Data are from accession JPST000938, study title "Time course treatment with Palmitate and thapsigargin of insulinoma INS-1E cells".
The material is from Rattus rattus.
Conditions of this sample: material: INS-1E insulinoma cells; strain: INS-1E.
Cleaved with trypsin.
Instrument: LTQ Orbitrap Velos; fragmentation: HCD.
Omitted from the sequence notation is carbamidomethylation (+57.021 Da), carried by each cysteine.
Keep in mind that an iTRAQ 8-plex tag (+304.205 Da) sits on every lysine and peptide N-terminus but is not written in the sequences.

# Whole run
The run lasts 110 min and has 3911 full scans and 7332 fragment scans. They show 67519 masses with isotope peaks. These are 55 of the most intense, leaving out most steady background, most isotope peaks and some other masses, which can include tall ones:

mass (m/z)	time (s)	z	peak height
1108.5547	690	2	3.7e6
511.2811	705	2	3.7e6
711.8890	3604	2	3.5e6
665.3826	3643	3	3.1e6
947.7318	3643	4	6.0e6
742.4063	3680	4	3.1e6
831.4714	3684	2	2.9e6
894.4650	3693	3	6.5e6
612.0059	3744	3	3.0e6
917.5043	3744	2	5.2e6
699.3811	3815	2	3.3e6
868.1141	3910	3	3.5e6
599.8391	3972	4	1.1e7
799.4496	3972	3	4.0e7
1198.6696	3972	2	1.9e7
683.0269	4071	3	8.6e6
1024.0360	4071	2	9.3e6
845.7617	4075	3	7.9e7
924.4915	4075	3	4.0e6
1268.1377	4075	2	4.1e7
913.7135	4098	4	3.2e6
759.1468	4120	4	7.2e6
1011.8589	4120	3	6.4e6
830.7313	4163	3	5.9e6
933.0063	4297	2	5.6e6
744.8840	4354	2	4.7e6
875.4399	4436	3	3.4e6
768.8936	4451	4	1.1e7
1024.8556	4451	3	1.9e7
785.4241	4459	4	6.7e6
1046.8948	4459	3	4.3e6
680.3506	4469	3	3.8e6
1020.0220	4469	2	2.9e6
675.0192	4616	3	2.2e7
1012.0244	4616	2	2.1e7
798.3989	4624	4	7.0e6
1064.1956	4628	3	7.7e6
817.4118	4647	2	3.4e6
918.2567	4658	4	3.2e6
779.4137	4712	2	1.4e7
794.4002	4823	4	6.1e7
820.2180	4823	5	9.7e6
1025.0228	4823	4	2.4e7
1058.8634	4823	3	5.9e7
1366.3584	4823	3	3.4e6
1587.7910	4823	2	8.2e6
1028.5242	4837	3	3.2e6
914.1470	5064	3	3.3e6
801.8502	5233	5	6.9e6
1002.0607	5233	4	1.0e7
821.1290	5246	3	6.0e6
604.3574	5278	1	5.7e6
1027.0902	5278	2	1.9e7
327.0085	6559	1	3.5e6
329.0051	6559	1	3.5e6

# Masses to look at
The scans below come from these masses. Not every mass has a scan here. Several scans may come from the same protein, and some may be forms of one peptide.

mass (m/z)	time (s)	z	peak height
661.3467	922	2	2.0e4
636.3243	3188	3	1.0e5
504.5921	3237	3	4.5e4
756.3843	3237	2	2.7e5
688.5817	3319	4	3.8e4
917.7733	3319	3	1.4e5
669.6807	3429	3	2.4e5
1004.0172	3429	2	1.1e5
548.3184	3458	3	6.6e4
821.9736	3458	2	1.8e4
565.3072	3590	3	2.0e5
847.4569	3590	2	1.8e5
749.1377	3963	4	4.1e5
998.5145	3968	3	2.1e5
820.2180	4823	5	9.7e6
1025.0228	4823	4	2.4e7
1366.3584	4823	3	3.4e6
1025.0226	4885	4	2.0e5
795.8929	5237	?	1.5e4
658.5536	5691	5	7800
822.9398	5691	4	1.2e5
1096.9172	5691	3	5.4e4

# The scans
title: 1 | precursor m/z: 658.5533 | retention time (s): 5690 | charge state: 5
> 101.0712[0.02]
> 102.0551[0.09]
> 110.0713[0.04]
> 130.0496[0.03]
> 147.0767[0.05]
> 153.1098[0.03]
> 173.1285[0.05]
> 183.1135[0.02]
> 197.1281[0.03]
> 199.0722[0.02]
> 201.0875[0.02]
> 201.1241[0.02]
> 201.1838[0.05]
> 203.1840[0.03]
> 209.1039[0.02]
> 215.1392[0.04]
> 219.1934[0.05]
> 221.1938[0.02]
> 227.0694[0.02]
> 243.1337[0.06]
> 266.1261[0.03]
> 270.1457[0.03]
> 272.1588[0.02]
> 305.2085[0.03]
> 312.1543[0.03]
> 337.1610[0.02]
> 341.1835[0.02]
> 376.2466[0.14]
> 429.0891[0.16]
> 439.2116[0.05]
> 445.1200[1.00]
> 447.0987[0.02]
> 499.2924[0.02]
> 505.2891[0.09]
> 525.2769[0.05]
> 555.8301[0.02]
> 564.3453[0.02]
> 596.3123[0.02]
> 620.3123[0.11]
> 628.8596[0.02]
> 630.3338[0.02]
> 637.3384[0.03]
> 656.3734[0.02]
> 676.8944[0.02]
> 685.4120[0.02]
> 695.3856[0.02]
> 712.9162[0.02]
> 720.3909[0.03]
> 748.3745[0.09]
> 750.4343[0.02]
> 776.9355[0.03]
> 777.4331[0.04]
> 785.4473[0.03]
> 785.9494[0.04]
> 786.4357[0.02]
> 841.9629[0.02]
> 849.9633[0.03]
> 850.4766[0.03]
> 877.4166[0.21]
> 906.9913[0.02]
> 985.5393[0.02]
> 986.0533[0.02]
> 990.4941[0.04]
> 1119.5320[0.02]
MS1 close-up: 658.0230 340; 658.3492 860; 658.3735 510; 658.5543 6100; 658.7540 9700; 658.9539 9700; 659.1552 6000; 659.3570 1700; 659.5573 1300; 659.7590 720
Identified fragments:
- 147.0767: y1
- 525.2769: y4
- 596.3123: y5
- 695.3856: y6
- 564.3453: y7^2+
- 628.8596: y8^2+
- 685.4120: y9^2+
- 785.4473: y11^2+
- 849.9633: y12^2+
- 985.5393: y15^2+
- 376.2466: b1
- 505.2891: b2
- 620.3123: b3
- 748.3745: b4
- 877.4166: b5
- 990.4941: b6
- 1119.5320: b7
- 130.0496: y1-17
- 243.1337: y2-17
- 555.8301: y7-17^2+
- 676.8944: y9-17^2+
- 776.9355: y11-17^2+
- 272.1588: int LSA
- 337.1610: int AHQ
- 101.0712: imm(Q)
- 102.0551: imm(E)
- 110.0713: imm(H)
- 305.2085: intact tag
- 777.4331: y11-17^2+ isotope
- 785.9494: y11^2+ isotope
- 850.4766: y12^2+ isotope
- 986.0533: y15^2+ isotope
Suggested sequence: AEDQELESLSAIEAELEKVAHQLQ
Assignment confidence: 0.99

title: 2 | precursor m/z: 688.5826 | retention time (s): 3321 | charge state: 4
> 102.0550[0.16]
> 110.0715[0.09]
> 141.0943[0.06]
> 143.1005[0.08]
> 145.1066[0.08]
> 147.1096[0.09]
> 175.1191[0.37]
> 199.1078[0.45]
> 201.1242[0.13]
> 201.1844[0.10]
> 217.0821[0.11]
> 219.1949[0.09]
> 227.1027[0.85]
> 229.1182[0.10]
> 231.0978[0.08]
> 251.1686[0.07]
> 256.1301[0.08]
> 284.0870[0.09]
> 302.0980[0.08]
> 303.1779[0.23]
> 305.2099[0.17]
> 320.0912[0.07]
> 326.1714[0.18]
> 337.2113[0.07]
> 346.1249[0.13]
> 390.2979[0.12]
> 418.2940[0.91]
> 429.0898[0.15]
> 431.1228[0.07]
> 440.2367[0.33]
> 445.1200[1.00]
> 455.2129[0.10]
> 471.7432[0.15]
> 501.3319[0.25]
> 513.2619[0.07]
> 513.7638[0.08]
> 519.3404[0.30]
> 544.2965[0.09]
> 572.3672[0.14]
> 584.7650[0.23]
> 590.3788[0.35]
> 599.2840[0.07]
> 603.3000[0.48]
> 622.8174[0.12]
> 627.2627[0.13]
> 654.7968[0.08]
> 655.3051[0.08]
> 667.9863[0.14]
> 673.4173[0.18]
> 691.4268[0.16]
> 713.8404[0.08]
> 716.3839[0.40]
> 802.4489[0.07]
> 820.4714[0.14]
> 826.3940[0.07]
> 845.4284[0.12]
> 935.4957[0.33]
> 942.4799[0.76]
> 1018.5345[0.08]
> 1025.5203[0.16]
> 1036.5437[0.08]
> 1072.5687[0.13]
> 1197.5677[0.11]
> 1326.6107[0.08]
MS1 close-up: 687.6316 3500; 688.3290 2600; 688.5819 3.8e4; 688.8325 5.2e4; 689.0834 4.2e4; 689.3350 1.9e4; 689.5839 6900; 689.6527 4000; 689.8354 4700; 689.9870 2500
Identified fragments:
- 175.1191: y1
- 303.1779: y2
- 440.2367: y3
- 603.3000: y4
- 716.3839: y5
- 845.4284: y6
- 942.4799: y7
- 471.7432: y7^2+
- 418.2940: b1
- 519.3404: b2
- 590.3788: b3
- 691.4268: b4
- 820.4714: b5
- 935.4957: b6
- 1036.5437: b7
- 1025.5203: y8-64
- 1197.5677: y10-64
- 1326.6107: y11-64
- 501.3319: b2-18
- 572.3672: b3-18
- 673.4173: b4-18
- 1018.5345: b7-18
- 390.2979: a1
- 199.1078: int TP
- 201.1242: int EV-28
- 217.0821: int DT
- 227.1027: int PE
- 229.1182: int EV
- 231.0978: int TE
- 284.0870: int EGD-18
- 302.0980: int EGD
- 320.0912: int GDM(+15.99)
- 326.1714: int PEV
- 346.1249: int TED
- 455.2129: int PEVE
- 627.2627: int PEVEGD
- 102.0550: imm(E)
- 110.0715: imm(H)
- 305.2099: intact tag
Suggested sequence: ITATEDTPEVEGDM(+15.99)PELYHQR
Assignment confidence: 0.99

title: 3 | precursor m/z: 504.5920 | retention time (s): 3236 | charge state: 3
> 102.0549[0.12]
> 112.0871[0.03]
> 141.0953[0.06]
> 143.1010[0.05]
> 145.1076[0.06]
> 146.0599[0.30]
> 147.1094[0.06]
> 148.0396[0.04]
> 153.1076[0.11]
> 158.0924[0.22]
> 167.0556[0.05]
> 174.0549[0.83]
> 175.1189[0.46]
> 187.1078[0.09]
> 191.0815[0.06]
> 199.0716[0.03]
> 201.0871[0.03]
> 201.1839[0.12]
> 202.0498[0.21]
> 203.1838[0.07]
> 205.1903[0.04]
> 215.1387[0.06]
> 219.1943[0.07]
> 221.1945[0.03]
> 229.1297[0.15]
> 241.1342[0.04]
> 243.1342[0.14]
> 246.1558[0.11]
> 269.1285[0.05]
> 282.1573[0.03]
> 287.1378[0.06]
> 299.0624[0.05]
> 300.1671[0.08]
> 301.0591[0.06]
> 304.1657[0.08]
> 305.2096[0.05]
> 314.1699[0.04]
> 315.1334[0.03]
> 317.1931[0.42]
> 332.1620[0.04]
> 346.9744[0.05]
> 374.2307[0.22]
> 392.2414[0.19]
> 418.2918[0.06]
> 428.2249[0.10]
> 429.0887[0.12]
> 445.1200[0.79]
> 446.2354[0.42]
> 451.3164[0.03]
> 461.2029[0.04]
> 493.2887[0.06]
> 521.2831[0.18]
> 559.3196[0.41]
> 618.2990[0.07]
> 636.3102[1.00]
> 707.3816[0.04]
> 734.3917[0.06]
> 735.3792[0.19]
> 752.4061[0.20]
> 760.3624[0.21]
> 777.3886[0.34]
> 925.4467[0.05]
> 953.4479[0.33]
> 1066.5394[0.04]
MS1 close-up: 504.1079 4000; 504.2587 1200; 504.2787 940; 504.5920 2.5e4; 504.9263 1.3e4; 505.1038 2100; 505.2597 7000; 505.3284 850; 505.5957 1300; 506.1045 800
Identified fragments:
- 175.1189: y1
- 246.1558: y2
- 317.1931: y3
- 446.2354: y4
- 559.3196: y5
- 777.3886: y6
- 392.2414: b1
- 521.2831: b2
- 636.3102: b3
- 735.3792: b4
- 953.4479: b5
- 1066.5394: b6
- 158.0924: y1-17
- 229.1297: y2-17
- 300.1671: y3-17
- 428.2249: y4-18
- 760.3624: y6-17
- 618.2990: b3-18
- 493.2887: a2
- 707.3816: a4
- 925.4467: a5
- 201.0871: int EA
- 215.1387: int LE-28
- 243.1342: int LE
- 304.1657: int W(+31.99)L-28
- 314.1699: int LEA
- 332.1620: int W(+31.99)L
- 461.2029: int W(+31.99)LE
- 102.0549: imm(E)
- 112.0871: imm(R-17)
- 305.2096: intact tag
Suggested sequence: SEDVW(+31.99)LEAAR
Assignment confidence: 0.90

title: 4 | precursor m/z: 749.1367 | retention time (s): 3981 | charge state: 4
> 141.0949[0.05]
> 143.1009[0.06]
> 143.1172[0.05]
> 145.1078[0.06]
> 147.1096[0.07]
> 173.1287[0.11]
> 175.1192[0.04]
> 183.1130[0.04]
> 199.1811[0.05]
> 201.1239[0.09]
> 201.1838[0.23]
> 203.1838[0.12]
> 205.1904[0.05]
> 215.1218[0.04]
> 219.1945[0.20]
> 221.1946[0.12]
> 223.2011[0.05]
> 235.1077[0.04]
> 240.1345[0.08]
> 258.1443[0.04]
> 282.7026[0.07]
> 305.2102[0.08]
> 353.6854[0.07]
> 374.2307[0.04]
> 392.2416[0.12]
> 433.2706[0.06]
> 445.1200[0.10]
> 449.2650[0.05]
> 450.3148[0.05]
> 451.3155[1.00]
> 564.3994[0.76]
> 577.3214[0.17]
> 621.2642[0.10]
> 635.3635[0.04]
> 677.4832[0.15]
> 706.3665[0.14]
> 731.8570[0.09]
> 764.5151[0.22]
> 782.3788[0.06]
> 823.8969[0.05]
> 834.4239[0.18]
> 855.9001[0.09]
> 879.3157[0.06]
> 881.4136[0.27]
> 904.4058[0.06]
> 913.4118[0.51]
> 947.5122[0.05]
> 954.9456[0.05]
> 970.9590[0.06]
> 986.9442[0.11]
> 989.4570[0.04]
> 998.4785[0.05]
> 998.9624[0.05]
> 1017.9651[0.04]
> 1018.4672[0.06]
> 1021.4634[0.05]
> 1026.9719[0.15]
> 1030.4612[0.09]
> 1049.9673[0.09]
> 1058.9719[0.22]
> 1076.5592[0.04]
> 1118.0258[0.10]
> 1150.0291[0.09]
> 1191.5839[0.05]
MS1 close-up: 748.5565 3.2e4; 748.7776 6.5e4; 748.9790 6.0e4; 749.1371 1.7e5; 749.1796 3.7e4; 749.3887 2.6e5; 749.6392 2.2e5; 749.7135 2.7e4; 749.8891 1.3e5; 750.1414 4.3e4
Identified fragments:
- 451.3155: y1
- 564.3994: y2
- 282.7026: y2^2+
- 677.4832: y3
- 764.5151: y4
- 392.2416: b1
- 449.2650: b2
- 577.3214: b3
- 706.3665: b4
- 834.4239: b5
- 947.5122: b6
- 1076.5592: b7
- 1191.5839: b8
- 731.8570: b10^2+
- 782.3788: b11^2+
- 855.9001: b12^2+
- 913.4118: b13^2+
- 986.9442: b14^2+
- 1030.4612: b15^2+
- 1058.9719: b16^2+
- 904.4058: b13-18^2+
- 1021.4634: b15-18^2+
- 1049.9673: b16-18^2+
- 1150.0291: b18-18^2+
- 173.1287: int LS-28
- 183.1130: int LS-18
- 201.1239: int LS
- 235.1077: int FS
- 240.1345: int SGL-18
- 258.1443: int SGL
- 305.2102: intact tag
Suggested sequence: SGQEQIEDRDTM(+15.99)DFSGLSLIK
Assignment confidence: 0.99

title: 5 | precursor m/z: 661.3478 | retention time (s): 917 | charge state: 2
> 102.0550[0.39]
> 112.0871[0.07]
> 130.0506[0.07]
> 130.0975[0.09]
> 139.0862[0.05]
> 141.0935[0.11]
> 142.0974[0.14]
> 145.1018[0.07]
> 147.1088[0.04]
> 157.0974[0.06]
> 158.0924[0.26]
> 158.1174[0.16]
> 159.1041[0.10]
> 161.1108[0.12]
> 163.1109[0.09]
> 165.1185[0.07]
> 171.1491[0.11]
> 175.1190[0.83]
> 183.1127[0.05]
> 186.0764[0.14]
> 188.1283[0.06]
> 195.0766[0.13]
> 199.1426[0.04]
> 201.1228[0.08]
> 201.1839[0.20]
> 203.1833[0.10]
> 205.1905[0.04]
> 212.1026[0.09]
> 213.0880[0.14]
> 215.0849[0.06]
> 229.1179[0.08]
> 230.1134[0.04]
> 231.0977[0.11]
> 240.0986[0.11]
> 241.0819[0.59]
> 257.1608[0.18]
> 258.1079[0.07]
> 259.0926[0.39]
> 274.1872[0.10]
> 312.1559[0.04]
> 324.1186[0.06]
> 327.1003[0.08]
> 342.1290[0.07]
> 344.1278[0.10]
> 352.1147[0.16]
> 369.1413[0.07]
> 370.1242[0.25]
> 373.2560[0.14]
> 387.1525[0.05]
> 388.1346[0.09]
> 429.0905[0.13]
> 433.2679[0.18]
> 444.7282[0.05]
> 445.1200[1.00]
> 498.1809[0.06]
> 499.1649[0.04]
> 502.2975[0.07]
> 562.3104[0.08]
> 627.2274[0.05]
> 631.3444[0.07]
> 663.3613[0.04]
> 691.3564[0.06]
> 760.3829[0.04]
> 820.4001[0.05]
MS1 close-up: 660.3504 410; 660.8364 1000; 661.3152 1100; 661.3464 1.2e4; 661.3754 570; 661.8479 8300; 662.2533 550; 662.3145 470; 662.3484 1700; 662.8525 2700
Identified fragments:
- 175.1190: y1
- 274.1872: y2
- 373.2560: y3
- 502.2975: y4
- 631.3444: y5
- 760.3829: y6
- 433.2679: b1
- 562.3104: b2
- 691.3564: b3
- 820.4001: b4
- 158.0924: y1-17
- 257.1608: y2-17
- 663.3613: a3
- 370.1242: int EEE-18
- 388.1346: int EEE
- 102.0550: imm(E)
- 112.0871: imm(R-17)
Suggested sequence: QEEEEVVR
Assignment confidence: 0.99

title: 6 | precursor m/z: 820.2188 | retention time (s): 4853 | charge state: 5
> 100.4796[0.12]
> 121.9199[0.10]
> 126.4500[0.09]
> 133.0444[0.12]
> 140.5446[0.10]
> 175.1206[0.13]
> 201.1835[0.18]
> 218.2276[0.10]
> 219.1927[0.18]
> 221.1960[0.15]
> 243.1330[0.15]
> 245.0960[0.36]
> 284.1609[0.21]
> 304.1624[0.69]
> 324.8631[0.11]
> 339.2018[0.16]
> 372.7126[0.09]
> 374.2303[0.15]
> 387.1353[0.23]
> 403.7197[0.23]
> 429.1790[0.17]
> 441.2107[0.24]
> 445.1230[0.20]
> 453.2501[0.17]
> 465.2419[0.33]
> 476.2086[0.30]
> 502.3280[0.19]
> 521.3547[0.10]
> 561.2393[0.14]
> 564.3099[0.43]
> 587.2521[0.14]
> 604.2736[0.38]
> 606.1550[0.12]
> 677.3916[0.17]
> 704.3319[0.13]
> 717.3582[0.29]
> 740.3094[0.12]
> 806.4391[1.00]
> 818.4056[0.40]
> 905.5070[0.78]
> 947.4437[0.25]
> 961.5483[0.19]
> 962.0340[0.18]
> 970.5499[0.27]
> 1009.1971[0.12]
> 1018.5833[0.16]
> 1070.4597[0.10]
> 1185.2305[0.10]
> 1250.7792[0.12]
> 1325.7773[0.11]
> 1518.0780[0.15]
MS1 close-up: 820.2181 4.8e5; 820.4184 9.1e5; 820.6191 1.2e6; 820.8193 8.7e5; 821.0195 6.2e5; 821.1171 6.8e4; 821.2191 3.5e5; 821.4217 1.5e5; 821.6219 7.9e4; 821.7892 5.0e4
Identified fragments:
- 175.1206: y1
- 304.1624: y2
- 476.2086: y4
- 604.2736: y5
- 717.3582: y6
- 818.4056: y7
- 947.4437: y8
- 465.2419: b1
- 564.3099: b2
- 677.3916: b3
- 806.4391: b4
- 905.5070: b5
- 1018.5833: b6
- 970.5499: b12^2+
- 587.2521: y5-17
- 961.5483: b12-18^2+
- 962.0340: b12-17^2+
- 243.1330: int LE
- 245.0960: int PM(+15.99)
- 284.1609: int PVS
- 387.1353: int PEC
- 429.1790: int PSPM(+15.99)
- 441.2107: int PM(+15.99)PV
- 133.0444: imm(C(cam))
Suggested sequence: CVLEVISDSLSKPSPM(+15.99)PVSPECLETLQGDER
Assignment confidence: 0.90

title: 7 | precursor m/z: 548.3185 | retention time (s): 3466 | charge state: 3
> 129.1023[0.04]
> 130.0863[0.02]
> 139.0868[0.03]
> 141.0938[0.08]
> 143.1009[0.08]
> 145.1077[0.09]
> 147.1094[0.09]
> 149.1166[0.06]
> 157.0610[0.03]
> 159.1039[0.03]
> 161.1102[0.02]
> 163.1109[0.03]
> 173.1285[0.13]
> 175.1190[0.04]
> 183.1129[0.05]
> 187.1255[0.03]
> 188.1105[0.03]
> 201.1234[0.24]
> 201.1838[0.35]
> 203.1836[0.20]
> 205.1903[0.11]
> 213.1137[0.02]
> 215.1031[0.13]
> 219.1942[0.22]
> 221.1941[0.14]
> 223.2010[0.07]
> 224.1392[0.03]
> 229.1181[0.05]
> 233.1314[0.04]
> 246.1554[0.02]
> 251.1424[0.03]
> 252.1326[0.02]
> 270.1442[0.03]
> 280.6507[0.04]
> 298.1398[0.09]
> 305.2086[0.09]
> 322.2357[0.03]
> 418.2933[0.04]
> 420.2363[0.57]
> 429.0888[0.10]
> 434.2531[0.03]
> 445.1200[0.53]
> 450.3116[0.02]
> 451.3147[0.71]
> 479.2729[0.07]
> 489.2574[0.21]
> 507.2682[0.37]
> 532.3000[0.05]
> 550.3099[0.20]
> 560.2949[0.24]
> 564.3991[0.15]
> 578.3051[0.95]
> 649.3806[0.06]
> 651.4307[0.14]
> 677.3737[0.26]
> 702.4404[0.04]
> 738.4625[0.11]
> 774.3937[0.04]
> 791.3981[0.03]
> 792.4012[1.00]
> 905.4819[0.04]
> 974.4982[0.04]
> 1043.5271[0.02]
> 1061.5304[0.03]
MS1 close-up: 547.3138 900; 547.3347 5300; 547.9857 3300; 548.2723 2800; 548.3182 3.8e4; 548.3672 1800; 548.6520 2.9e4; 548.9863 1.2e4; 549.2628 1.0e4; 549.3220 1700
Identified fragments:
- 451.3147: y1
- 564.3991: y2
- 651.4307: y3
- 738.4625: y4
- 420.2363: b1
- 507.2682: b2
- 578.3051: b3
- 677.3737: b4
- 792.4012: b5
- 905.4819: b6
- 489.2574: b2-18
- 560.2949: b3-18
- 774.3937: b5-18
- 974.4982: b7-18
- 1061.5304: b8-18
- 479.2729: a2
- 550.3099: a3
- 649.3806: a4
- 173.1285: int LS-28
- 183.1129: int LS-18
- 201.1234: int LS
- 215.1031: int VD
- 229.1181: int DL
- 305.2086: intact tag
Suggested sequence: DSAVDLSSLK
Assignment confidence: 0.99

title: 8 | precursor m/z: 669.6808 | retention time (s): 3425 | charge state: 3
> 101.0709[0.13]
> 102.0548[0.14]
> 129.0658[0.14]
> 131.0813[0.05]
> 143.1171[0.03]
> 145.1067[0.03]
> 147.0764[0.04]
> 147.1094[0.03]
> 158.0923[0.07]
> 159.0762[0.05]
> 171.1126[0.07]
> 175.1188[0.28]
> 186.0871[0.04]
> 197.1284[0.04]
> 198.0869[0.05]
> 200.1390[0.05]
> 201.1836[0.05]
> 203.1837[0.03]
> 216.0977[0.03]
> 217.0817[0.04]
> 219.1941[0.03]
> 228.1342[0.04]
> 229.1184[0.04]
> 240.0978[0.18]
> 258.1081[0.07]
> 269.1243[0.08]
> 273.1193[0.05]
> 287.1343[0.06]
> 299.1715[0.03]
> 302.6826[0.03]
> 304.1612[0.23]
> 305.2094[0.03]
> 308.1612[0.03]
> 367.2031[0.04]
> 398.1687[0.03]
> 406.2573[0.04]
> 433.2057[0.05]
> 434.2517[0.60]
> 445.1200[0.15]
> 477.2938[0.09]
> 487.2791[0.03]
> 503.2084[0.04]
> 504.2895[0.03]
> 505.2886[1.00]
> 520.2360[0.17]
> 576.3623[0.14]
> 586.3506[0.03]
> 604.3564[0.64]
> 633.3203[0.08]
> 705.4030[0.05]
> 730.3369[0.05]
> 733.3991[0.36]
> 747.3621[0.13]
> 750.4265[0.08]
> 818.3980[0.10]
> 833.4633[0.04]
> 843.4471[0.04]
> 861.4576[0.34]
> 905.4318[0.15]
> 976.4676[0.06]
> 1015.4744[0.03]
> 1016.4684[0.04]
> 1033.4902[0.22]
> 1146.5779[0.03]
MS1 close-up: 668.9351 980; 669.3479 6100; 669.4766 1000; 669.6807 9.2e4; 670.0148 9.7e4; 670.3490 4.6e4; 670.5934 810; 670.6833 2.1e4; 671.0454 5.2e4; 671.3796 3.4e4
Identified fragments:
- 175.1188: y1
- 304.1612: y2
- 433.2057: y3
- 520.2360: y4
- 633.3203: y5
- 747.3621: y6
- 818.3980: y7
- 905.4318: y8
- 976.4676: y9
- 1033.4902: y10
- 1146.5779: y11
- 434.2517: b1
- 505.2886: b2
- 604.3564: b3
- 733.3991: b4
- 861.4576: b5
- 158.0923: y1-17
- 287.1343: y2-17
- 503.2084: y4-17
- 308.1612: y5-18^2+
- 730.3369: y6-17
- 1015.4744: y10-18
- 1016.4684: y10-17
- 487.2791: b2-18
- 586.3506: b3-18
- 843.4471: b5-18
- 406.2573: a1
- 477.2938: a2
- 576.3623: a3
- 705.4030: a4
- 833.4633: a5
- 129.0658: int GA
- 131.0813: int AS-28
- 143.1171: int AV-28
- 159.0762: int AS
- 171.1126: int AV
- 186.0871: int AN
- 198.0869: int GAS-18
- 200.1390: int NL-28
- 216.0977: int GAS
- 217.0817: int SE
- 228.1342: int NL
- 229.1184: int VE
- 240.0978: int EQ-18
- 258.1081: int EQ
- 273.1193: int SAN
- 299.1715: int QLG
- 101.0709: imm(Q)
- 102.0548: imm(E)
- 305.2094: intact tag
Suggested sequence: EAVEQLGASANLSEER
Assignment confidence: 0.99

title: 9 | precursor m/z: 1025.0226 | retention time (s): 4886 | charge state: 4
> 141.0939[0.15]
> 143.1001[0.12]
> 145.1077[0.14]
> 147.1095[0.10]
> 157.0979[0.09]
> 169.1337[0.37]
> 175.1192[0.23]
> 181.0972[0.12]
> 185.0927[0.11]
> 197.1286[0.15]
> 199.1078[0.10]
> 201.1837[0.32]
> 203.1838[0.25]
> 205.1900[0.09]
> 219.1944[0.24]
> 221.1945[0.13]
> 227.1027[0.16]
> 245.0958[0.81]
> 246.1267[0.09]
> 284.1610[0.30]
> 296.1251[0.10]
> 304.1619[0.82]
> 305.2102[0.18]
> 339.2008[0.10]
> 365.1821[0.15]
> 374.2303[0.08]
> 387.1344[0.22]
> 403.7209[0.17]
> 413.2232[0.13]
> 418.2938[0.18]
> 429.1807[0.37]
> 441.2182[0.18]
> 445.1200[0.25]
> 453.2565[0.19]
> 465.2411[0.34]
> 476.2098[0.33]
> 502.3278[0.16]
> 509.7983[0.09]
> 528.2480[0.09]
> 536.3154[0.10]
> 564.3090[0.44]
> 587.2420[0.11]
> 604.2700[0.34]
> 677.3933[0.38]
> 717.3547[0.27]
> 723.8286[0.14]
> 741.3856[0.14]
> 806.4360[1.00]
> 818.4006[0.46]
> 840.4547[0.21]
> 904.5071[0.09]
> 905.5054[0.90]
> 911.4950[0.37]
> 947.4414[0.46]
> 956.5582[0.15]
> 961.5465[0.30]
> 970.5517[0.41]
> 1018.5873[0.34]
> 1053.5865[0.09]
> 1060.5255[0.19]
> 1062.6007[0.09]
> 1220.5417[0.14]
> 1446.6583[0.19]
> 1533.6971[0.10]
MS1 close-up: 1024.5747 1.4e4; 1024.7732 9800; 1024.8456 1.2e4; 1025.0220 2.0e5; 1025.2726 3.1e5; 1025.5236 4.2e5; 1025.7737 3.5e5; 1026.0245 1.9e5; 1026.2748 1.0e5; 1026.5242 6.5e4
The same neutral mass as scan 6, in a different charge state. Shared peaks include that scan's b12^2+, y1, y2, y4, y5, y6, y7 and y8.
Identified fragments:
- 175.1192: y1
- 304.1619: y2
- 476.2098: y4
- 604.2700: y5
- 717.3547: y6
- 818.4006: y7
- 947.4414: y8
- 1060.5255: y9
- 1220.5417: y10
- 1446.6583: y12
- 723.8286: y12^2+
- 1533.6971: y13
- 465.2411: b1
- 564.3090: b2
- 677.3933: b3
- 806.4360: b4
- 905.5054: b5
- 1018.5873: b6
- 970.5517: b12^2+
- 1062.6007: b14^2+
- 587.2420: y5-17
- 961.5465: b12-18^2+
- 1053.5865: b14-18^2+
- 536.3154: a2
- 157.0979: int PS-28
- 169.1337: int PV-28
- 185.0927: int PS
- 197.1286: int PV
- 199.1078: int PE-28
- 227.1027: int PE
- 245.0958: int PM(+15.99)
- 284.1610: int PVS
- 387.1344: int PEC
- 429.1807: int PSPM(+15.99)
- 441.2182: int PM(+15.99)PV
- 528.2480: int PM(+15.99)PVS
- 305.2102: intact tag
Suggested sequence: CVLEVISDSLSKPSPM(+15.99)PVSPECLETLQGDER
Assignment confidence: 0.99

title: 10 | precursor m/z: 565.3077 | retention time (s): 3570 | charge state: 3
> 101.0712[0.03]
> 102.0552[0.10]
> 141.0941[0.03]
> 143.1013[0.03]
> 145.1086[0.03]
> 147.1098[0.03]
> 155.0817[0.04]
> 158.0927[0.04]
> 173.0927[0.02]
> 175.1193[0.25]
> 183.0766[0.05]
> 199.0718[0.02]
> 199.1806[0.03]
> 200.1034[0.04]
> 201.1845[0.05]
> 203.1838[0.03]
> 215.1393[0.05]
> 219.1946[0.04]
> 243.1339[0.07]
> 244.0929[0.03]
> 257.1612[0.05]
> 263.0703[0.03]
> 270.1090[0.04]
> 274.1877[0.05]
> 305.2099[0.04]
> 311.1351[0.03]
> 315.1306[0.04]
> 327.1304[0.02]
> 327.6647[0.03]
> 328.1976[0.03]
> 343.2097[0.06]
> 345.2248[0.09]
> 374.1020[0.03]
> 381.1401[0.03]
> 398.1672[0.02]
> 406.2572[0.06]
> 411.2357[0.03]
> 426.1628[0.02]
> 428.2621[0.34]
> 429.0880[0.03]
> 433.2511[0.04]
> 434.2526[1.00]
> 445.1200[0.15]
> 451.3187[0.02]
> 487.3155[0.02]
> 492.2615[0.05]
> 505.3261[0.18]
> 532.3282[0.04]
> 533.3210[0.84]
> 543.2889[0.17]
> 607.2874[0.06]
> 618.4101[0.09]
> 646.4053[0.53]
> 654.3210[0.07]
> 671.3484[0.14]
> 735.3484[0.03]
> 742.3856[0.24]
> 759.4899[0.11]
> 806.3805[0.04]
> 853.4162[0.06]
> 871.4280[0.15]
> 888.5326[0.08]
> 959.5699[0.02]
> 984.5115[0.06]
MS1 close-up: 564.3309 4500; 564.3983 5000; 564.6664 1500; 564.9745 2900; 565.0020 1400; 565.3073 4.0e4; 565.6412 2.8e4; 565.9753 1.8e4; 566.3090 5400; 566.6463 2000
Identified fragments:
- 175.1193: y1
- 274.1877: y2
- 345.2248: y3
- 492.2615: y4
- 607.2874: y5
- 735.3484: y6
- 806.3805: y7
- 434.2526: b1
- 533.3210: b2
- 646.4053: b3
- 759.4899: b4
- 888.5326: b5
- 959.5699: b6
- 158.0927: y1-17
- 257.1612: y2-17
- 328.1976: y3-17
- 428.2621: y4-64
- 543.2889: y5-64
- 671.3484: y6-64
- 742.3856: y7-64
- 871.4280: y8-64
- 984.5115: y9-64
- 406.2572: a1
- 505.3261: a2
- 618.4101: a3
- 200.1034: int AQ
- 215.1393: int LE-28
- 243.1339: int LE
- 244.0929: int QD
- 263.0703: int DM(+15.99)
- 315.1306: int AQD
- 101.0712: imm(Q)
- 102.0552: imm(E)
- 305.2099: intact tag
Suggested sequence: EVLLEAQDM(+15.99)AVR
Assignment confidence: 0.99

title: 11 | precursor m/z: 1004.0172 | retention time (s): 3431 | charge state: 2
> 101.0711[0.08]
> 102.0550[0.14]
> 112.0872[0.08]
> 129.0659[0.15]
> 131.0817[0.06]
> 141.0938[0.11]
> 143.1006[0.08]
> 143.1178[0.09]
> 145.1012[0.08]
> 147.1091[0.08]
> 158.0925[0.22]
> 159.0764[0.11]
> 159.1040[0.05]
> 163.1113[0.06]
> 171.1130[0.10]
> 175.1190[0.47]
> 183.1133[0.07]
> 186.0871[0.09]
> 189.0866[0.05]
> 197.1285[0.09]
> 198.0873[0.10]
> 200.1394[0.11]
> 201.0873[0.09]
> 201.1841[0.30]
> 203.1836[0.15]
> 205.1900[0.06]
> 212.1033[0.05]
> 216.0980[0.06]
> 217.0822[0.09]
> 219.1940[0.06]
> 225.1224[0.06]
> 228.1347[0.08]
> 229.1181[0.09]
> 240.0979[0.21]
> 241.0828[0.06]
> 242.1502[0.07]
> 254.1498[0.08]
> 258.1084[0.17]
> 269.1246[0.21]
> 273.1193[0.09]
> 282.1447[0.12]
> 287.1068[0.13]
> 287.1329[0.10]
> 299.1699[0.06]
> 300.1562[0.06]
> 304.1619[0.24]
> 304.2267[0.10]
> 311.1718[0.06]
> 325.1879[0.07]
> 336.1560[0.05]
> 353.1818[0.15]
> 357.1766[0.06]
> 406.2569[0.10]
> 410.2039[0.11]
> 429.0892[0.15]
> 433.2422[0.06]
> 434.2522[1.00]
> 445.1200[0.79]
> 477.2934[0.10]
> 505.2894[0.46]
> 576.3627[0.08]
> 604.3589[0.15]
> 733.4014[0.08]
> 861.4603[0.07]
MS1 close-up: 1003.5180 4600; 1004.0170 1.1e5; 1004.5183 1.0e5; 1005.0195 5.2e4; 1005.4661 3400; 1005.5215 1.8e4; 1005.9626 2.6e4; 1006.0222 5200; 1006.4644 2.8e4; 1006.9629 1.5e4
Same neutral mass as scan 8, at another charge and at about the same time. Shared peaks include that scan's b1, b2, b3, b4, b5, y1 and y2.
Identified fragments:
- 175.1190: y1
- 304.1619: y2
- 434.2522: b1
- 505.2894: b2
- 604.3589: b3
- 733.4014: b4
- 861.4603: b5
- 158.0925: y1-17
- 287.1329: y2-17
- 406.2569: a1
- 477.2934: a2
- 576.3627: a3
- 198.0873: int GAS-18
- 216.0980: int GAS
- 242.1502: int LGA
- 273.1193: int SAN
- 282.1447: int AVE-18
- 299.1699: int QLG
- 300.1562: int AVE
- 357.1766: int VEQ
- 101.0711: imm(Q)
- 102.0550: imm(E)
- 112.0872: imm(R-17)
Suggested sequence: EAVEQLGASANLSEER
Assignment confidence: 0.90

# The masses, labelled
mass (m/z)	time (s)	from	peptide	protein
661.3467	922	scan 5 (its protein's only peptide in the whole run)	QEEEEVVR	Ythdf1 (rests on one peptide)
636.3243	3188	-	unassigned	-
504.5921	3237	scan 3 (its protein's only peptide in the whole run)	SEDVW(+31.99)LEAAR	Prpf6 (rests on one peptide)
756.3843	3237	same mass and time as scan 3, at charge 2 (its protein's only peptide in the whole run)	SEDVW(+31.99)LEAAR	Prpf6 (rests on one peptide)
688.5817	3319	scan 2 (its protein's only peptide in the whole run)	ITATEDTPEVEGDM(+15.99)PELYHQR	Kifbp (rests on one peptide)
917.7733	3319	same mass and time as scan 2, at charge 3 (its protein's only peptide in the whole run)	ITATEDTPEVEGDM(+15.99)PELYHQR	Kifbp (rests on one peptide)
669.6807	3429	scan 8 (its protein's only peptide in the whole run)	EAVEQLGASANLSEER	Commd5 (rests on one peptide)
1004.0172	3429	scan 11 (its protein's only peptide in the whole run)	EAVEQLGASANLSEER	Commd5 (rests on one peptide)
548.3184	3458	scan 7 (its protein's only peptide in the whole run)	DSAVDLSSLK	Bsn (rests on one peptide)
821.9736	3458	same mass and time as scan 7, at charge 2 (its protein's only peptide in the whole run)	DSAVDLSSLK	Bsn (rests on one peptide)
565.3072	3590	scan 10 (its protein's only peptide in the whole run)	EVLLEAQDM(+15.99)AVR	Mrpl22 (rests on one peptide)
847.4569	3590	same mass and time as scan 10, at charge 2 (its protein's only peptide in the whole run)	EVLLEAQDM(+15.99)AVR	Mrpl22 (rests on one peptide)
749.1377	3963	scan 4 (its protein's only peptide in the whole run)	SGQEQIEDRDTM(+15.99)DFSGLSLIK	Hip1r (rests on one peptide)
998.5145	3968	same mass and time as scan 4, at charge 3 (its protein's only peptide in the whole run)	SGQEQIEDRDTM(+15.99)DFSGLSLIK	Hip1r (rests on one peptide)
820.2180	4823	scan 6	CVLEVISDSLSKPSPM(+15.99)PVSPECLETLQGDER	Chga
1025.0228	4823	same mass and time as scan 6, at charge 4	CVLEVISDSLSKPSPM(+15.99)PVSPECLETLQGDER	Chga
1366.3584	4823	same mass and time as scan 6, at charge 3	CVLEVISDSLSKPSPM(+15.99)PVSPECLETLQGDER	Chga
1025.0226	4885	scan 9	CVLEVISDSLSKPSPM(+15.99)PVSPECLETLQGDER	Chga
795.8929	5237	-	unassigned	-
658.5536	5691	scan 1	AEDQELESLSAIEAELEKVAHQLQ	Chga
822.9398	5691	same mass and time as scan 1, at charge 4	AEDQELESLSAIEAELEKVAHQLQ	Chga
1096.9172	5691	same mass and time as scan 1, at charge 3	AEDQELESLSAIEAELEKVAHQLQ	Chga

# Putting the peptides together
- Scans 1, 6 and 9: 2 peptides of Chromogranin-A (Chga, P10354, Rattus norvegicus). These scans cover residues 35-65 and 438-461 of its 466 residues.